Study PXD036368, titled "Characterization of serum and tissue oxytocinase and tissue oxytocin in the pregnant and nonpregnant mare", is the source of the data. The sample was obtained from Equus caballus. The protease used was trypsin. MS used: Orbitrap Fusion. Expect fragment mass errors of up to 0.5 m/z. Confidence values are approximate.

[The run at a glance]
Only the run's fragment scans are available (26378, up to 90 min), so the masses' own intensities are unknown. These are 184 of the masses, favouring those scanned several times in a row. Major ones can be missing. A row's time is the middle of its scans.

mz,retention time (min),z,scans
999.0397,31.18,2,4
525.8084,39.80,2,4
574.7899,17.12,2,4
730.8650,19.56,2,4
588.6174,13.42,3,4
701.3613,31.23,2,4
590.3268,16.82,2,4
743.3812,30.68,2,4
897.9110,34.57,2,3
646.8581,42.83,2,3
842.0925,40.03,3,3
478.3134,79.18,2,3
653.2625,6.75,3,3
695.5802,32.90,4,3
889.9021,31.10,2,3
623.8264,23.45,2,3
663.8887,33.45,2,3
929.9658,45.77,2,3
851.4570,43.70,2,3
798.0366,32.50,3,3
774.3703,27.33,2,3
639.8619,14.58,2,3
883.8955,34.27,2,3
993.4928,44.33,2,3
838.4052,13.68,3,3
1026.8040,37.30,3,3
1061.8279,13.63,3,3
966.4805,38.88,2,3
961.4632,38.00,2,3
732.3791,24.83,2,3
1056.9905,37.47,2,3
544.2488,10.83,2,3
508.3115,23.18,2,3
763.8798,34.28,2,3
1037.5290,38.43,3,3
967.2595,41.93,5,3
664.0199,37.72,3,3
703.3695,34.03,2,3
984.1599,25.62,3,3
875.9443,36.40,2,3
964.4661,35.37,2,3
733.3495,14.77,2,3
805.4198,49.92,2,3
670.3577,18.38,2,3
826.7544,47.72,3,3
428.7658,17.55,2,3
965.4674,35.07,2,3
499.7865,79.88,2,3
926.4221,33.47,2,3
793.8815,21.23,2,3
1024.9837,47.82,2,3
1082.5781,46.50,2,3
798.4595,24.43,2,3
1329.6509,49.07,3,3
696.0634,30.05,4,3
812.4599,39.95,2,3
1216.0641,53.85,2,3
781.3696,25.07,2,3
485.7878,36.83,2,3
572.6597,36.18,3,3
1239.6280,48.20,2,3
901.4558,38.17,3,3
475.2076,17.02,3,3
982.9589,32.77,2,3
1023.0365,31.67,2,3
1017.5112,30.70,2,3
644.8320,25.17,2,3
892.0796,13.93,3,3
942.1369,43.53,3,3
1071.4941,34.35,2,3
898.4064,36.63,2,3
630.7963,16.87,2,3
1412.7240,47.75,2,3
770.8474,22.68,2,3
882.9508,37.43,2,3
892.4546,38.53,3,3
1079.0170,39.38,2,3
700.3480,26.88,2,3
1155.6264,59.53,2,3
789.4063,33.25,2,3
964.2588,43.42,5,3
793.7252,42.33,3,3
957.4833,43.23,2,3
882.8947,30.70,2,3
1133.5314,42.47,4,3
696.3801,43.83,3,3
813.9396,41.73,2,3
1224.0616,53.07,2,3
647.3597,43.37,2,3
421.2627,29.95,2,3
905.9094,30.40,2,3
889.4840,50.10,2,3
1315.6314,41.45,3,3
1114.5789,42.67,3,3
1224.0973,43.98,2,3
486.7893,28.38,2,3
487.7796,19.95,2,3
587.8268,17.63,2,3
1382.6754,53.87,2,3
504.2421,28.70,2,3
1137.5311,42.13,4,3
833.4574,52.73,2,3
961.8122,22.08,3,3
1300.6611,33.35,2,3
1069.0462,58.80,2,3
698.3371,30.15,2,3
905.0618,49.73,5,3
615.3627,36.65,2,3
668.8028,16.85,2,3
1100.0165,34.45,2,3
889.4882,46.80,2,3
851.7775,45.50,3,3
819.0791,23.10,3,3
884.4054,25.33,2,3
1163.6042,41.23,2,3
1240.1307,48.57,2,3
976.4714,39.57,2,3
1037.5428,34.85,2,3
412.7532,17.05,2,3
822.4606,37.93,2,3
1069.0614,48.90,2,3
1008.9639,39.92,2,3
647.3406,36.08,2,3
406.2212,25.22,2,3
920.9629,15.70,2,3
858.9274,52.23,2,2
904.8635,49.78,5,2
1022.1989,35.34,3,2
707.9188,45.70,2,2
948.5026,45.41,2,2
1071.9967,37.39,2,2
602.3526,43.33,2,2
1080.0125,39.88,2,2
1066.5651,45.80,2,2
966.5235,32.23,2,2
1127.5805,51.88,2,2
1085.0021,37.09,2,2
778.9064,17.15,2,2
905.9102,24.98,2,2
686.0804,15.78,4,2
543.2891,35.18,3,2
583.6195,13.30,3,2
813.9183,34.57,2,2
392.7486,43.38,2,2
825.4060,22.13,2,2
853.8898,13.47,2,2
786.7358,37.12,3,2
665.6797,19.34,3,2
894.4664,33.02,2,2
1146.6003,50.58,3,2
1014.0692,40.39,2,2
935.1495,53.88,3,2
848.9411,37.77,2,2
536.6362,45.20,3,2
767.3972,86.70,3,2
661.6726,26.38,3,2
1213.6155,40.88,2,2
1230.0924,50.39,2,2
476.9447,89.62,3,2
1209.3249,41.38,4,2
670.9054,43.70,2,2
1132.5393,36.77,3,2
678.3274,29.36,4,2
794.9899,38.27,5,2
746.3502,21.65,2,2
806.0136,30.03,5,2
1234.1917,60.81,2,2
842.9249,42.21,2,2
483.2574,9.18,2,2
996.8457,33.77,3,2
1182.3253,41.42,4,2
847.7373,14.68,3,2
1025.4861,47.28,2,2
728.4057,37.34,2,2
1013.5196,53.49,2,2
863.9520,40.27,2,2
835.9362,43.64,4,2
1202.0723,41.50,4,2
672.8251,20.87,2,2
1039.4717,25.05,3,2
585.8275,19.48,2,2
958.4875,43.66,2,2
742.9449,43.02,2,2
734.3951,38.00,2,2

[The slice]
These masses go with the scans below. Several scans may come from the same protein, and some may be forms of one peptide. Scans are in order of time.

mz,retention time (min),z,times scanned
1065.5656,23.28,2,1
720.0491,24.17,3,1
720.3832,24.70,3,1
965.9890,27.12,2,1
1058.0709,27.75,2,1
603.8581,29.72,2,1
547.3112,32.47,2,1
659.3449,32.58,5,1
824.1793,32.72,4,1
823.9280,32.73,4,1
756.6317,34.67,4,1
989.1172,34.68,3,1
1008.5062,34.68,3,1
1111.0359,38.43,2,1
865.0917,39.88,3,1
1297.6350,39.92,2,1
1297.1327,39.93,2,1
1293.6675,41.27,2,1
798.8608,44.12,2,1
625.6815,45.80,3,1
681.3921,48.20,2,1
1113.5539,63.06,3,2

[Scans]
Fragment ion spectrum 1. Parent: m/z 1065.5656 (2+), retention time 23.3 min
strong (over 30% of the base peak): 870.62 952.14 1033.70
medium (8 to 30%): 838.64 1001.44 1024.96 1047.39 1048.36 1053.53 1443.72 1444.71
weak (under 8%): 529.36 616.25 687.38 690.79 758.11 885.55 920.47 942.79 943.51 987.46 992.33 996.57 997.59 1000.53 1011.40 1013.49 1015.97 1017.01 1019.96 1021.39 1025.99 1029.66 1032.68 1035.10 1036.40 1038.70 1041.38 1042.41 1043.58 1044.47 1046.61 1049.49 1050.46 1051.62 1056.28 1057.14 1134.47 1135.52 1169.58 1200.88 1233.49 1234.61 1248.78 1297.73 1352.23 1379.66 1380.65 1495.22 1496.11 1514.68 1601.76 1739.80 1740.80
Matches:
- VKYPQAPIVM[Oxidation]GNTSVGPEVK: 99%
Marked peaks: y5 (529.36), b5 (616.25), b6 (687.38), y17++ (870.62), y18++ (952.14), y10 (987.46), b9 (996.57), y19++ (1015.97), y11 (1134.47), y11 isotope (1135.52), y12 (1233.49), y12 isotope (1234.61), y14 (1443.72), y14 isotope (1444.71), y15 (1514.68), b15 (1601.76), y17 (1739.80), y17 isotope (1740.80)

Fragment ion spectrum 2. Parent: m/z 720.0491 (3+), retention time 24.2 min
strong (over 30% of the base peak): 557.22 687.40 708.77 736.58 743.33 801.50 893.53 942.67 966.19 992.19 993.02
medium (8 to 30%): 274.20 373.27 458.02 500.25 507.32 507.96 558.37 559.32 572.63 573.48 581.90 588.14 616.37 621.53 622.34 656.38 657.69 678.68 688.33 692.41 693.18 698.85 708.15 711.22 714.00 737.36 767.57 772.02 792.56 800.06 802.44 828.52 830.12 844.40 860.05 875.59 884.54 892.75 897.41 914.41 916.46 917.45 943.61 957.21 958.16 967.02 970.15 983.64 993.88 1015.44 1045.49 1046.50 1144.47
Matches:
- VKYPQAPIVM[Oxidation]GNTSVGPEVR: 99%
Marked peaks: y2 (274.20), y4 (500.25), y5 (557.22), y5 isotope (558.37), b10++ or y11-H2O++ (572.63), y11++ (581.90), b5 (616.37), y6 (656.38), b12++ (657.69), b6 (687.40), b6 isotope (688.33), b13++ (708.77), y14++ (736.58), y7 (743.33), y15++ (772.02), b15++ (801.50), b16++ (830.12), y8 (844.40), y17++ (884.54), b8 (897.41), b18++ (942.67), y18++ (966.19), b19-H2O++ (983.64), b19++ (992.19), y10 (1015.44)

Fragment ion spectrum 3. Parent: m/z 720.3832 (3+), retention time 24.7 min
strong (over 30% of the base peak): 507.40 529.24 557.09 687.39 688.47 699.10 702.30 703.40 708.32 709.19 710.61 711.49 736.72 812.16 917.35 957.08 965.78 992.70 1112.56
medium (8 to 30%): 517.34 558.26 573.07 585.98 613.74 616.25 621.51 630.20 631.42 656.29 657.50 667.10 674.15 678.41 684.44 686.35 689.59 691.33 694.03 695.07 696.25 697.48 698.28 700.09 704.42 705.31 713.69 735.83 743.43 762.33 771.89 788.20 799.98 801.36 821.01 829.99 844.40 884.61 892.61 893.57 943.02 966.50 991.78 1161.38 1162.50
Matches:
- VKYPQAPIVM[Oxidation]GNTSVGPEVR selected as M+1: 95%
Marked peaks: y5 (557.09), y5 isotope (558.26), b5 (616.25), y6 (656.29), b6 (687.39), b13++ (708.32), y14++ (736.72), y7 (743.43), y15++ (771.89), b15++ (801.36), b16++ (829.99), y8 (844.40), y17++ (884.61), b18++ (943.02), y18++ (965.78), b19++ (992.70)

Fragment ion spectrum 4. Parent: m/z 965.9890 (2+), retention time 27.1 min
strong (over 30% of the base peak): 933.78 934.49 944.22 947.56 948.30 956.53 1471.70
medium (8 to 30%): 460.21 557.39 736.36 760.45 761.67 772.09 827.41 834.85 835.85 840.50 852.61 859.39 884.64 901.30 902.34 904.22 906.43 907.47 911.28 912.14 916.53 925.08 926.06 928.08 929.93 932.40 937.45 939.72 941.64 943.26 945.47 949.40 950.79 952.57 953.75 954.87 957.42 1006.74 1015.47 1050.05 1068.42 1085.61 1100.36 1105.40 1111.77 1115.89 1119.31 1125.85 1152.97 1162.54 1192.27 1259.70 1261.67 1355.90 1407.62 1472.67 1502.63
Compared with scan 2, the neutral mass is about 227.16 Da lighter. Recurring here: that scan's y10, y14++, y15++ and y17++. Shifted by that mass: scan 2's b6 to 460.21 (b4 here).
Matches:
- YPQAPIVM[Oxidation]GNTSVGPEVR: 90%
Marked peaks: b4 (460.21), y5 or b5 (557.39), y14++ (736.36), y15++ (772.09), y17++ (884.64), b8 (916.53), y10 (1015.47), y11 (1162.54), y12 (1261.67), y14 (1471.70), y14 isotope (1472.67)

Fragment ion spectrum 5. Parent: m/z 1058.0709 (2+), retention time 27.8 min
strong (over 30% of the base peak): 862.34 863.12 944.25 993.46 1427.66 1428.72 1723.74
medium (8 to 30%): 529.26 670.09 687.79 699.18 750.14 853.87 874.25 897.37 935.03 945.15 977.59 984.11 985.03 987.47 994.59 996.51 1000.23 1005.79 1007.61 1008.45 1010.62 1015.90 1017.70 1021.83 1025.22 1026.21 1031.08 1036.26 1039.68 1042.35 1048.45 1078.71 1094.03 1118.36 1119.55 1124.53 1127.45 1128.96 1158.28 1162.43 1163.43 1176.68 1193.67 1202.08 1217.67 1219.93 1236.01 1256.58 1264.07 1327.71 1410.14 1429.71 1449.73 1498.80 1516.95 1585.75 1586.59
Matches:
- VKYPQAPIVMGNTSVGPEVK selected as M+1: 99%
Marked peaks: y5 (529.26), y15++ (750.14), y17++ (862.34), b8 (897.37), b18++ or y18-H2O++ (935.03), y18++ (944.25), y10 (987.47), b9 (996.51), precursor-H2O++ (1048.45), y11 (1118.36), b10 (1127.45), y12 (1217.67), y14 (1427.66), y14 isotope (1428.72), y15 (1498.80), b15 (1585.75), b15 isotope (1586.59), y17 (1723.74)

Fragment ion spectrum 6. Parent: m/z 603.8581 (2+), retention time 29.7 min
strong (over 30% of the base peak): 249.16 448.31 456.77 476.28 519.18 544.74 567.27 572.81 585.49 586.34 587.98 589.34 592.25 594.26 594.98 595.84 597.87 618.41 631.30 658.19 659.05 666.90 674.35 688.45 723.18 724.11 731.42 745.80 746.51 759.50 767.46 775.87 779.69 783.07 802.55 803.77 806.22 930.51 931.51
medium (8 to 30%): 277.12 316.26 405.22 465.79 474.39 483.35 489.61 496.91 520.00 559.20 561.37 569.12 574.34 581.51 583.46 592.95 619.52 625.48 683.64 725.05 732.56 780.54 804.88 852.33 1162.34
Matches:
- YIQAIVASTLK: 99%
Marked peaks: a2 (249.16), b2 (277.12), b3 (405.22), y4 (448.31), y9++ (465.79), b4 (476.28), a5 (561.37), b5 (589.34), precursor-H2O++ (594.98), y6 (618.41), y6 isotope (619.52), b6 (688.45), y7 (731.42), y7 isotope (732.56), b7 (759.50), y8 (802.55), y9 (930.51), y9 isotope (931.51)

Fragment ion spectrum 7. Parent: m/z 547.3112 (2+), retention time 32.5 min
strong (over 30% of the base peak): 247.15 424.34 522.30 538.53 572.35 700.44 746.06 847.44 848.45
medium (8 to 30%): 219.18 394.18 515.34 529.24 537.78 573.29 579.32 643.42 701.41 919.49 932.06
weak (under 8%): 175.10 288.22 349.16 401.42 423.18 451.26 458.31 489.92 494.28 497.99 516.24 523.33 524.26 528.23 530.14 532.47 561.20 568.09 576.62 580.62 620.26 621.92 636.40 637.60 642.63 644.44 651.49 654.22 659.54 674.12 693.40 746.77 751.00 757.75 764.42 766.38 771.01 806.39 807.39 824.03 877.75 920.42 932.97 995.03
Matches:
- VFFGAGGGIIR: 99%
Marked peaks: y1 (175.10), a2 (219.18), b2 (247.15), y2 (288.22), b3 (394.18), y3 (401.42), a4 (423.18), y9++ (424.34), b4 (451.26), y4 (458.31), a5 (494.28), y5 (515.34), y5 isotope (516.24), b5 (522.30), b5 isotope (523.33), precursor-H2O++ (538.53), b6-H2O (561.20), y6 (572.35), y6 isotope (573.29), b6 (579.32), b7 (636.40), y7 (643.42), y7 isotope (644.44), b8 (693.40), y8 (700.44), y8 isotope (701.41), b9 (806.39), b9 isotope (807.39), y9 (847.44), y9 isotope (848.45), b10 (919.49), b10 isotope (920.42)

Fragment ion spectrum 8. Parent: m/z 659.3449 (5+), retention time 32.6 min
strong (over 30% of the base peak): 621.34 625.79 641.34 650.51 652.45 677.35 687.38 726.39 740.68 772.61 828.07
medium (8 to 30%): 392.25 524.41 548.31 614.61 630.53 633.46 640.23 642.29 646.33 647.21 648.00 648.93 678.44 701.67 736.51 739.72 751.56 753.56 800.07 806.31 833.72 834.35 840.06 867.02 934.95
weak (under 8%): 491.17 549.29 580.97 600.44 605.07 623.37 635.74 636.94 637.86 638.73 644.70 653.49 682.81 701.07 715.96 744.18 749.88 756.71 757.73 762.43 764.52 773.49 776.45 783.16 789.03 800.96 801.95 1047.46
Matches:
- IRHYPANAC[Carbamidomethyl]LLPIC[Carbamidomethyl]SLHGAAVTTVEGVGSTK: 90%
Marked peaks: y4 (392.25), y5 (491.17), y6 (548.31), y6 isotope (549.29), y7 (677.35), y7 isotope (678.44), b20+++ (739.72), b21+++ (772.61), y8 (776.45), b22+++ (806.31), b23+++ (840.06), b26+++ or y19-H2O++ (934.95)

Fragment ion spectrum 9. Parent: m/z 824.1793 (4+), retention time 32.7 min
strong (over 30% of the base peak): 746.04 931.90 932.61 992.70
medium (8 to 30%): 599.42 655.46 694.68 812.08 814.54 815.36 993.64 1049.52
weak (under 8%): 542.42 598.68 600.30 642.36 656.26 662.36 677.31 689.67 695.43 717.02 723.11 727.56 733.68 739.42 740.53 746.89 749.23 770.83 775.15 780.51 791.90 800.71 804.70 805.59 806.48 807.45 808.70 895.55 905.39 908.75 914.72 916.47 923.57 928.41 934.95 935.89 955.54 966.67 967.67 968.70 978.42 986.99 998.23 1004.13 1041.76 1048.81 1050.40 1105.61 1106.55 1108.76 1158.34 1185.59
Matches:
- IRHYPANAC[Carbamidomethyl]LLPIC[Carbamidomethyl]SLHGAAVTTVEGVGSTK selected as M+1: 99%
Marked peaks: b11++ (655.46), y7 (677.31), y24+++ (814.54), b8 (923.57), b16-H2O++ or b16-NH3++ (931.90), y10 (978.42), y20++ (992.70), y21++ or b30+++ (1049.52)

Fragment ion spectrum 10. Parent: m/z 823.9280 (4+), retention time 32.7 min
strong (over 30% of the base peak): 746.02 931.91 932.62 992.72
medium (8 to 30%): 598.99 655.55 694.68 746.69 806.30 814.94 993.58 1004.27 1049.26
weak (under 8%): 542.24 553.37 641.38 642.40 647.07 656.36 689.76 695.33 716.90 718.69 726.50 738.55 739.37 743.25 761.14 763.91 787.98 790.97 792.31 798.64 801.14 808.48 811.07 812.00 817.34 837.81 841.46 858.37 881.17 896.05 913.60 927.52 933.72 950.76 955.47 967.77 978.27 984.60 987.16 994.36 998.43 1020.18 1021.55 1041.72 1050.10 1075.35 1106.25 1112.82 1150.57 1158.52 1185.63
Matches:
- IRHYPANAC[Carbamidomethyl]LLPIC[Carbamidomethyl]SLHGAAVTTVEGVGSTK: 90%
Marked peaks: b10++ (598.99), b11++ (655.55), b6 (738.55), b22+++ (806.30), b16-H2O++ or b16-NH3++ (931.91), y20++ (992.72), y21++ (1049.26)

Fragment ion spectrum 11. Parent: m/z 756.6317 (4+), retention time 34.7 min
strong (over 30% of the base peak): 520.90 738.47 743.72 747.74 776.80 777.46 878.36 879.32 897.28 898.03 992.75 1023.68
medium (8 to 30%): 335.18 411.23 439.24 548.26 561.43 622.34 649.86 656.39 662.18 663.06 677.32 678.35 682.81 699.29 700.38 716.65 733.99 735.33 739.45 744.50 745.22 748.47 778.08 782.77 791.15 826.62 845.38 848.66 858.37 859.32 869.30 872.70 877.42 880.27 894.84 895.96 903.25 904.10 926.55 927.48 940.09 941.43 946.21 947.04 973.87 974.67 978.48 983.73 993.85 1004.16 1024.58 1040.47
Matches:
- HYPANAC[Carbamidomethyl]LLPIC[Carbamidomethyl]SLHGAAVTTVEGVGSTK: 99%
Marked peaks: y3 (335.18), b9++ (520.90), y6 (548.26), y7 (677.32), y7 isotope (678.35), y9 (877.42), b25+++ (878.36), b26+++ (897.28), b16++ (903.25), b8 (927.48), b18++ (973.87), y10 (978.48), y20++ (992.75), b19++ (1023.68), b9 (1040.47)

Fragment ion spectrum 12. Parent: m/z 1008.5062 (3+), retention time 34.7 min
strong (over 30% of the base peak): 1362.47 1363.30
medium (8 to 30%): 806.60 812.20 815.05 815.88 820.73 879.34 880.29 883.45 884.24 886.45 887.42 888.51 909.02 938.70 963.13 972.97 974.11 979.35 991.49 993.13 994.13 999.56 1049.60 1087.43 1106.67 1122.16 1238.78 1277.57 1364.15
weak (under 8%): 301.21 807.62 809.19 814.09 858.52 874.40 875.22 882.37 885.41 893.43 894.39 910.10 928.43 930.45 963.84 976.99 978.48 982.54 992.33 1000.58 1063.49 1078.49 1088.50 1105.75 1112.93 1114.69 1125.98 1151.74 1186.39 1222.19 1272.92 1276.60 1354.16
Matches:
- HYPANAC[Carbamidomethyl]LLPIC[Carbamidomethyl]SLHGAAVTTVEGVGSTK: 90%
Marked peaks: b2 (301.21), b15++ (874.40), b17++ (938.70), y28+++ (963.13), b18++ (974.11), y10 (978.48), y22++ (1105.75), b23++ (1238.78), y14 (1276.60), y27++ (1362.47)

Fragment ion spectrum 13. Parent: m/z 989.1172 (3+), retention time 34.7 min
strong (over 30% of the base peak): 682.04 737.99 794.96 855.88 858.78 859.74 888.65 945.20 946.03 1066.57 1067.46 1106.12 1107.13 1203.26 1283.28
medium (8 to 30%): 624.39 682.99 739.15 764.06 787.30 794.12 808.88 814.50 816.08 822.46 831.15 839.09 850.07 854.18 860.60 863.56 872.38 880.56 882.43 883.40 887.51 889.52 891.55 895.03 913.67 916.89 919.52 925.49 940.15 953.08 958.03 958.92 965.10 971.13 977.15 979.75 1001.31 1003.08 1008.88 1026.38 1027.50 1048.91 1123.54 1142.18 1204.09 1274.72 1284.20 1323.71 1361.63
Matches:
- ENGVC[Carbamidomethyl]C[Carbamidomethyl]LDQGINELPEFEEGNKTSPK selected as M+1: 85%
- another sequence or form: 15%
Marked peaks: y12++ (682.04), y22+++ (855.88), y15++ (859.74), y17++ (945.20), y19++ (1066.57), y21++ or b21++ (1203.26), y22++ (1283.28)

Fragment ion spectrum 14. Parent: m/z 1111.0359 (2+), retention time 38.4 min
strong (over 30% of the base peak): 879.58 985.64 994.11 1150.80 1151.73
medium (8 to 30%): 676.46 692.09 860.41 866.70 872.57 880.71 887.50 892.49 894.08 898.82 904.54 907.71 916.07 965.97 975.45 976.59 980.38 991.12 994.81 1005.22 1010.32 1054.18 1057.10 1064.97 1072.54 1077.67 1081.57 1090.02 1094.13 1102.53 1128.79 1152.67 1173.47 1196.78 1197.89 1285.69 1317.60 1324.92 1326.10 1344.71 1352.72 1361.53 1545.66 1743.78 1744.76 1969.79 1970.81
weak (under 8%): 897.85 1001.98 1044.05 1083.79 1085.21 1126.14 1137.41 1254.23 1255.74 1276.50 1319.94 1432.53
Matches:
- NHPEPTLDQLTDALGGNLC[Carbamidomethyl]R: 99%
Marked peaks: y6 or b6 (676.46), y8 (860.41), y16++ (872.57), b8-NH3 or b17++ (887.50), b8 (904.54), y9 (975.45), y18++ (985.64), y19++ (1054.18), y12 (1317.60), b12-NH3 (1344.71), b12 (1361.53), y14 or b14 (1545.66), y16 (1743.78), y16 isotope (1744.76), y18 (1969.79), y18 isotope (1970.81)

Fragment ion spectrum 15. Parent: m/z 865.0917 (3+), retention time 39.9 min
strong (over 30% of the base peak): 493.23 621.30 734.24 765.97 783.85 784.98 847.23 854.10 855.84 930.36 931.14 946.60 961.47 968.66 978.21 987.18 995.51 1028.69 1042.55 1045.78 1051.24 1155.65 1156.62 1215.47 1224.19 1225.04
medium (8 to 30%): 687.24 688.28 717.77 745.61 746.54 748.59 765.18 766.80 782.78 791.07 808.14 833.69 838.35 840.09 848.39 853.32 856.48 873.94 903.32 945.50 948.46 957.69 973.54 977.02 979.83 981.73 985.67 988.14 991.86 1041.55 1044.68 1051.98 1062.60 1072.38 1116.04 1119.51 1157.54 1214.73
Matches:
- EIDQTPYKQEIDATNLIQC[Carbamidomethyl]WK: 90%
Marked peaks: y3 (493.23), y4 (621.30), y5 (734.24), b7 or y6 (847.23), y14++ or b15++ (873.94), b16++ (930.36), y7 (961.47), b17++ (987.18), b18++ (1051.24), y8 (1062.60), b20++ (1224.19)

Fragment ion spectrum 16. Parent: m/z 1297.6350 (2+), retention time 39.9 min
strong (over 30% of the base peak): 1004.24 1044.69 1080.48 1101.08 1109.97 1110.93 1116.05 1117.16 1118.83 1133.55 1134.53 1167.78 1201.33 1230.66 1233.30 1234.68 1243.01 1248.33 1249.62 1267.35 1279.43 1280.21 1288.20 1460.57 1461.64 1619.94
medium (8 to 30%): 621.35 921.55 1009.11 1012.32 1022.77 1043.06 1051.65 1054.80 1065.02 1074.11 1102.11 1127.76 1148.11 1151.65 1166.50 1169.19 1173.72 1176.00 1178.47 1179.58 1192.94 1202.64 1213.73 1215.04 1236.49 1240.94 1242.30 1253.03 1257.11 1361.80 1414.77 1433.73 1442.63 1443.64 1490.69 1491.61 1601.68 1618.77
Matches:
- EIDQTPYKQEIDATNLIQC[Carbamidomethyl]WK selected as M+1: 99%
Marked peaks: y4 (621.35), y16++ (1004.24), y18++ (1118.83), y9 (1133.55), y9 isotope (1134.53), y19++ (1176.00), y10 (1248.33), precursor-H2O++ (1288.20), y11 (1361.80), b12-H2O (1442.63), b12-H2O isotope (1443.64), b12 (1460.57), b12 isotope (1461.64), y12 (1490.69), y12 isotope (1491.61), y13-NH3 (1601.68), y13 (1618.77)

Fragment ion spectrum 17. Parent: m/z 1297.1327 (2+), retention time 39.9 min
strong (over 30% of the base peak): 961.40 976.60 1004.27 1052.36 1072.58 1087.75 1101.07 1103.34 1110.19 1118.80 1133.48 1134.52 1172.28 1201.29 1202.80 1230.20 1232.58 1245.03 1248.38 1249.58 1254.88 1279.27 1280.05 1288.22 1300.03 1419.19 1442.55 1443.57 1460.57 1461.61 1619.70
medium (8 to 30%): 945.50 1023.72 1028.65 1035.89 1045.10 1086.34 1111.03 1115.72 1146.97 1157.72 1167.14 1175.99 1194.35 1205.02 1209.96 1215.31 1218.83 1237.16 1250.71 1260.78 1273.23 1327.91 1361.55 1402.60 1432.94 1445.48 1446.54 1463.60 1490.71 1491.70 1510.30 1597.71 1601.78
Matches:
- EIDQTPYKQEIDATNLIQC[Carbamidomethyl]WK: 90%
Marked peaks: y7 (961.40), b9-NH3 (1086.34), b9 (1103.34), y18++ (1118.80), y9 (1133.48), y9 isotope (1134.52), y19++ (1175.99), b10 or y20++ (1232.58), y10 (1248.38), precursor-H2O++ (1288.22), y11 (1361.55), b12 (1460.57), b12 isotope (1461.61), y12 (1490.71), y12 isotope (1491.70)

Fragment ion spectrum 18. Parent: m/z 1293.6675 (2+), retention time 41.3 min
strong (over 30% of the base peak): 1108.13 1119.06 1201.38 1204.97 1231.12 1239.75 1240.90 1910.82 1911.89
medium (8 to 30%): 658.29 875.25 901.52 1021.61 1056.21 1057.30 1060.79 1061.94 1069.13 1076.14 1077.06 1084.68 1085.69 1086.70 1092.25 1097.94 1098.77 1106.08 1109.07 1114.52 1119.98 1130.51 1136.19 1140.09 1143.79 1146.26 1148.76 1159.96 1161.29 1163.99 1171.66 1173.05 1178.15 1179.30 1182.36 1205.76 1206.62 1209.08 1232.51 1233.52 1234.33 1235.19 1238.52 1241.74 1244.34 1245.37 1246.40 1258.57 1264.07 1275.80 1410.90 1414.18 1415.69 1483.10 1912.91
Matches: no confident match

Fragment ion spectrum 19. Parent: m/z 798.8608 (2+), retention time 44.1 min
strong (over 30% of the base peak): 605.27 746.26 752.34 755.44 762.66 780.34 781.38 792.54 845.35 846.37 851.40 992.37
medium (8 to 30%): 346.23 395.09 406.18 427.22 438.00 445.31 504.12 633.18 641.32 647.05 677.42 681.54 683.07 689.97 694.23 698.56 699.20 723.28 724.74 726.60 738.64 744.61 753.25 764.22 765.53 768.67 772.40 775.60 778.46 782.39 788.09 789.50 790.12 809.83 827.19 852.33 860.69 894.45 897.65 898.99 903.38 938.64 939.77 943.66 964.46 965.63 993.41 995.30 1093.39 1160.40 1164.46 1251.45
Matches:
- [Acetyl]-M[Oxidation]DGAAELVFC[Carbamidomethyl]VNGR: 99%
Marked peaks: y3 (346.23), y4-H2O (427.22), y4 (445.31), b5 (504.12), y5 (605.27), b6 (633.18), b7 (746.26), y6 (752.34), y6 isotope (753.25), precursor-H2O++ (790.12), b8 (845.35), b8 isotope (846.37), y7 (851.40), y7 isotope (852.33), y8 (964.46), y8 isotope (965.63), b9 (992.37), b9 isotope (993.41), y9 (1093.39), y10 (1164.46), b11 (1251.45)

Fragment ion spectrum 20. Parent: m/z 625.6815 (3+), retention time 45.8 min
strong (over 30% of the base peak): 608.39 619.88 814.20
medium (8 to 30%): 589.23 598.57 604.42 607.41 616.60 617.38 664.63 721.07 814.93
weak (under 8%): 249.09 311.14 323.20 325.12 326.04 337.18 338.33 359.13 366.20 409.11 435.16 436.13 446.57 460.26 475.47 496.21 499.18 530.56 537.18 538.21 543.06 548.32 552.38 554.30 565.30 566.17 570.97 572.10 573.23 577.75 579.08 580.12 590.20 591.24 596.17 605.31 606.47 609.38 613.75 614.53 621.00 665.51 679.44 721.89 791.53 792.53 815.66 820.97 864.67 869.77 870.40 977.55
Matches:
- M[Oxidation]TWISPVTLKELLEAK: 99%
Marked peaks: b2 (249.09), b3 (435.16), y4 (460.26), b4 (548.32), y5 (573.23), a5 (607.41), precursor-H2O+++ (619.88), y12++ (664.63), y13++ (721.07), y14++ (814.20)

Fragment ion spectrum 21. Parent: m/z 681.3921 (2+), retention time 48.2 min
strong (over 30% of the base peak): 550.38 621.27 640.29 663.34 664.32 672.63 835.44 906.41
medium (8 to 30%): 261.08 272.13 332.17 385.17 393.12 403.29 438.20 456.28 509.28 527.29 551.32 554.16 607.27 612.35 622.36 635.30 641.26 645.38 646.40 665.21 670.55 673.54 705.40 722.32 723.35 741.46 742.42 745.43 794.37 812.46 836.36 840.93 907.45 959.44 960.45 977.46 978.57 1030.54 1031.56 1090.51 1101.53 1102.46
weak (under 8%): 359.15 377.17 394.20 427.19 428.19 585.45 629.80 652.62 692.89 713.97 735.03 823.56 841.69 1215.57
Matches:
- TGILAAITAFAANK: 99%
Marked peaks: y2 (261.08), b3 (272.13), y3 (332.17), b4 (385.17), y4 (403.29), a5 (428.19), b5-H2O (438.20), b5 (456.28), b6-H2O (509.28), b6 (527.29), y5 (550.38), y5 isotope (551.32), a7 (612.35), y6 (621.27), b7 (640.29), b7 isotope (641.26), precursor-H2O++ (672.63), y7 (722.32), b8 (741.46), b8 isotope (742.42), b9-H2O (794.37), b9 (812.46), y8 (835.44), y8 isotope (836.36), y9 (906.41), y9 isotope (907.45), b10 (959.44), y10 (977.46), y10 isotope (978.57), b11 (1030.54), b11 isotope (1031.56), y11 (1090.51), b12 (1101.53), b13 (1215.57)

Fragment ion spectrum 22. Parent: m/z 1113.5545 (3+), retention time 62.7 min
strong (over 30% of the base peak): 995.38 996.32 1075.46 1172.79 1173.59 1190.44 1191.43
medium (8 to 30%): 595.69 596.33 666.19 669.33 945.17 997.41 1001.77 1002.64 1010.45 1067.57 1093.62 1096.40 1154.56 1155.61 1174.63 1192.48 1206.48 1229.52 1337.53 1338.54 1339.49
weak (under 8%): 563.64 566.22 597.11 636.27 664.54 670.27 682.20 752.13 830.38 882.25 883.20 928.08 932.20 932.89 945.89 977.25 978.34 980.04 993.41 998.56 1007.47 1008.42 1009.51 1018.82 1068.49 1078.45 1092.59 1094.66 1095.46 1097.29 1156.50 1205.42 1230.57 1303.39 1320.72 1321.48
Matches:
- LFSEEEFLPLDPTQELIFPPELM[Oxidation]IM[Oxidation]AEK: 90%
Marked peaks: y10++ (595.69), y11++ (669.33), b7 (882.25), b16++ (945.17), b8 (995.38), y17++ (1010.45), y18++ (1067.57), b18++ or y9-H2O (1075.46), y9 (1093.62), y9 isotope (1094.66), y20++ (1172.79), y10 (1190.44), b10 (1205.42), y21++ (1229.52), y11 (1337.53)

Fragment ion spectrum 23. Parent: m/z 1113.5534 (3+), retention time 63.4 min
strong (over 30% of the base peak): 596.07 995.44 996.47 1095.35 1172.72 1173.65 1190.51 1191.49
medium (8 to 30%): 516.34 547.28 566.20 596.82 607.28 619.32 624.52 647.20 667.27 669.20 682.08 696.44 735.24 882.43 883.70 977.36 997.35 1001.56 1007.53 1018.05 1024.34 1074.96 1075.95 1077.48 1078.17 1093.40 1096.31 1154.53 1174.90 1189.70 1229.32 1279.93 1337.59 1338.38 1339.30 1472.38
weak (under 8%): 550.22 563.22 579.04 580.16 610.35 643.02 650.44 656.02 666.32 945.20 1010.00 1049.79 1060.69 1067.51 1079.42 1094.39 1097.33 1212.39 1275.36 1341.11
Same precursor as scan 22. The peaks in common include that scan's y9, y10, y10++, y11, y17++, y18++, y20++ and y21++.
Matches:
- LFSEEEFLPLDPTQELIFPPELM[Oxidation]IM[Oxidation]AEK: 90%
Marked peaks: y10++ (596.07), y5 (607.28), b6 (735.24), b7 (882.43), b16++ (945.20), b8-H2O (977.36), b8 (995.44), y8 (996.47), y8 isotope (997.35), y17++ (1010.00), y18++ (1067.51), b18++ (1074.96), y9 (1093.40), y9 isotope (1094.39), y20++ (1172.72), y10 (1190.51), y10 isotope (1191.49), y21++ (1229.32), y11 (1337.59)

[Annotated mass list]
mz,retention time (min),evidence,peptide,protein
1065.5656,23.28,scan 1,VKYPQAPIVM[Oxidation]GNTSVGPEVK,aldehyde oxidase (M1ZMP4)
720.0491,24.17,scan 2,VKYPQAPIVM[Oxidation]GNTSVGPEVR,a variant or close relative of aldehyde oxidase (M1ZMP4)
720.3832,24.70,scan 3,VKYPQAPIVM[Oxidation]GNTSVGPEVR selected as M+1,a variant or close relative of aldehyde oxidase (M1ZMP4)
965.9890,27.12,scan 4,YPQAPIVM[Oxidation]GNTSVGPEVR,a variant or close relative of aldehyde oxidase (M1ZMP4)
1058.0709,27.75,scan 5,VKYPQAPIVMGNTSVGPEVK selected as M+1,aldehyde oxidase (M1ZMP4)
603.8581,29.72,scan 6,YIQAIVASTLK,a variant or close relative of aldehyde oxidase (M1ZMP4)
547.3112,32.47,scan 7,VFFGAGGGIIR,a variant or close relative of aldehyde oxidase (M1ZMP4)
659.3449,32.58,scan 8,IRHYPANAC[Carbamidomethyl]LLPIC[Carbamidomethyl]SLHGAAVTTVEGVGSTK,aldehyde oxidase (M1ZMP4)
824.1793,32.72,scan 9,IRHYPANAC[Carbamidomethyl]LLPIC[Carbamidomethyl]SLHGAAVTTVEGVGSTK selected as M+1,aldehyde oxidase (M1ZMP4)
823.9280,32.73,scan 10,IRHYPANAC[Carbamidomethyl]LLPIC[Carbamidomethyl]SLHGAAVTTVEGVGSTK,aldehyde oxidase (M1ZMP4)
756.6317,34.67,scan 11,HYPANAC[Carbamidomethyl]LLPIC[Carbamidomethyl]SLHGAAVTTVEGVGSTK,aldehyde oxidase (M1ZMP4)
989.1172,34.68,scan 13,ENGVC[Carbamidomethyl]C[Carbamidomethyl]LDQGINELPEFEEGNKTSPK selected as M+1,aldehyde oxidase (M1ZMP4)
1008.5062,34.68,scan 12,HYPANAC[Carbamidomethyl]LLPIC[Carbamidomethyl]SLHGAAVTTVEGVGSTK,aldehyde oxidase (M1ZMP4)
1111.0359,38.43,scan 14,NHPEPTLDQLTDALGGNLC[Carbamidomethyl]R,aldehyde oxidase (M1ZMP4)
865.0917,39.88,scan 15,EIDQTPYKQEIDATNLIQC[Carbamidomethyl]WK,a variant or close relative of aldehyde oxidase (M1ZMP4)
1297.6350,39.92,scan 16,EIDQTPYKQEIDATNLIQC[Carbamidomethyl]WK selected as M+1,a variant or close relative of aldehyde oxidase (M1ZMP4)
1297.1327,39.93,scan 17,EIDQTPYKQEIDATNLIQC[Carbamidomethyl]WK,a variant or close relative of aldehyde oxidase (M1ZMP4)
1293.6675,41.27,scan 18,not assigned,-
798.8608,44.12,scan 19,[Acetyl]-M[Oxidation]DGAAELVFC[Carbamidomethyl]VNGR,aldehyde oxidase (M1ZMP4)
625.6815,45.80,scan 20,M[Oxidation]TWISPVTLKELLEAK,aldehyde oxidase (M1ZMP4)
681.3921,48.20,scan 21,TGILAAITAFAANK,a variant or close relative of aldehyde oxidase (M1ZMP4)
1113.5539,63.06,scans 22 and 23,LFSEEEFLPLDPTQELIFPPELM[Oxidation]IM[Oxidation]AEK,aldehyde oxidase (M1ZMP4)

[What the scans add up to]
- Scans 1, 2, 3, 4, 5, 6, 7, 8, 9, 10, 11, 12, 13, 14, 15, 16, 17, 19, 20, 21, 22 and 23: 14 peptides of aldehyde oxidase (M1ZMP4) or of its close relatives.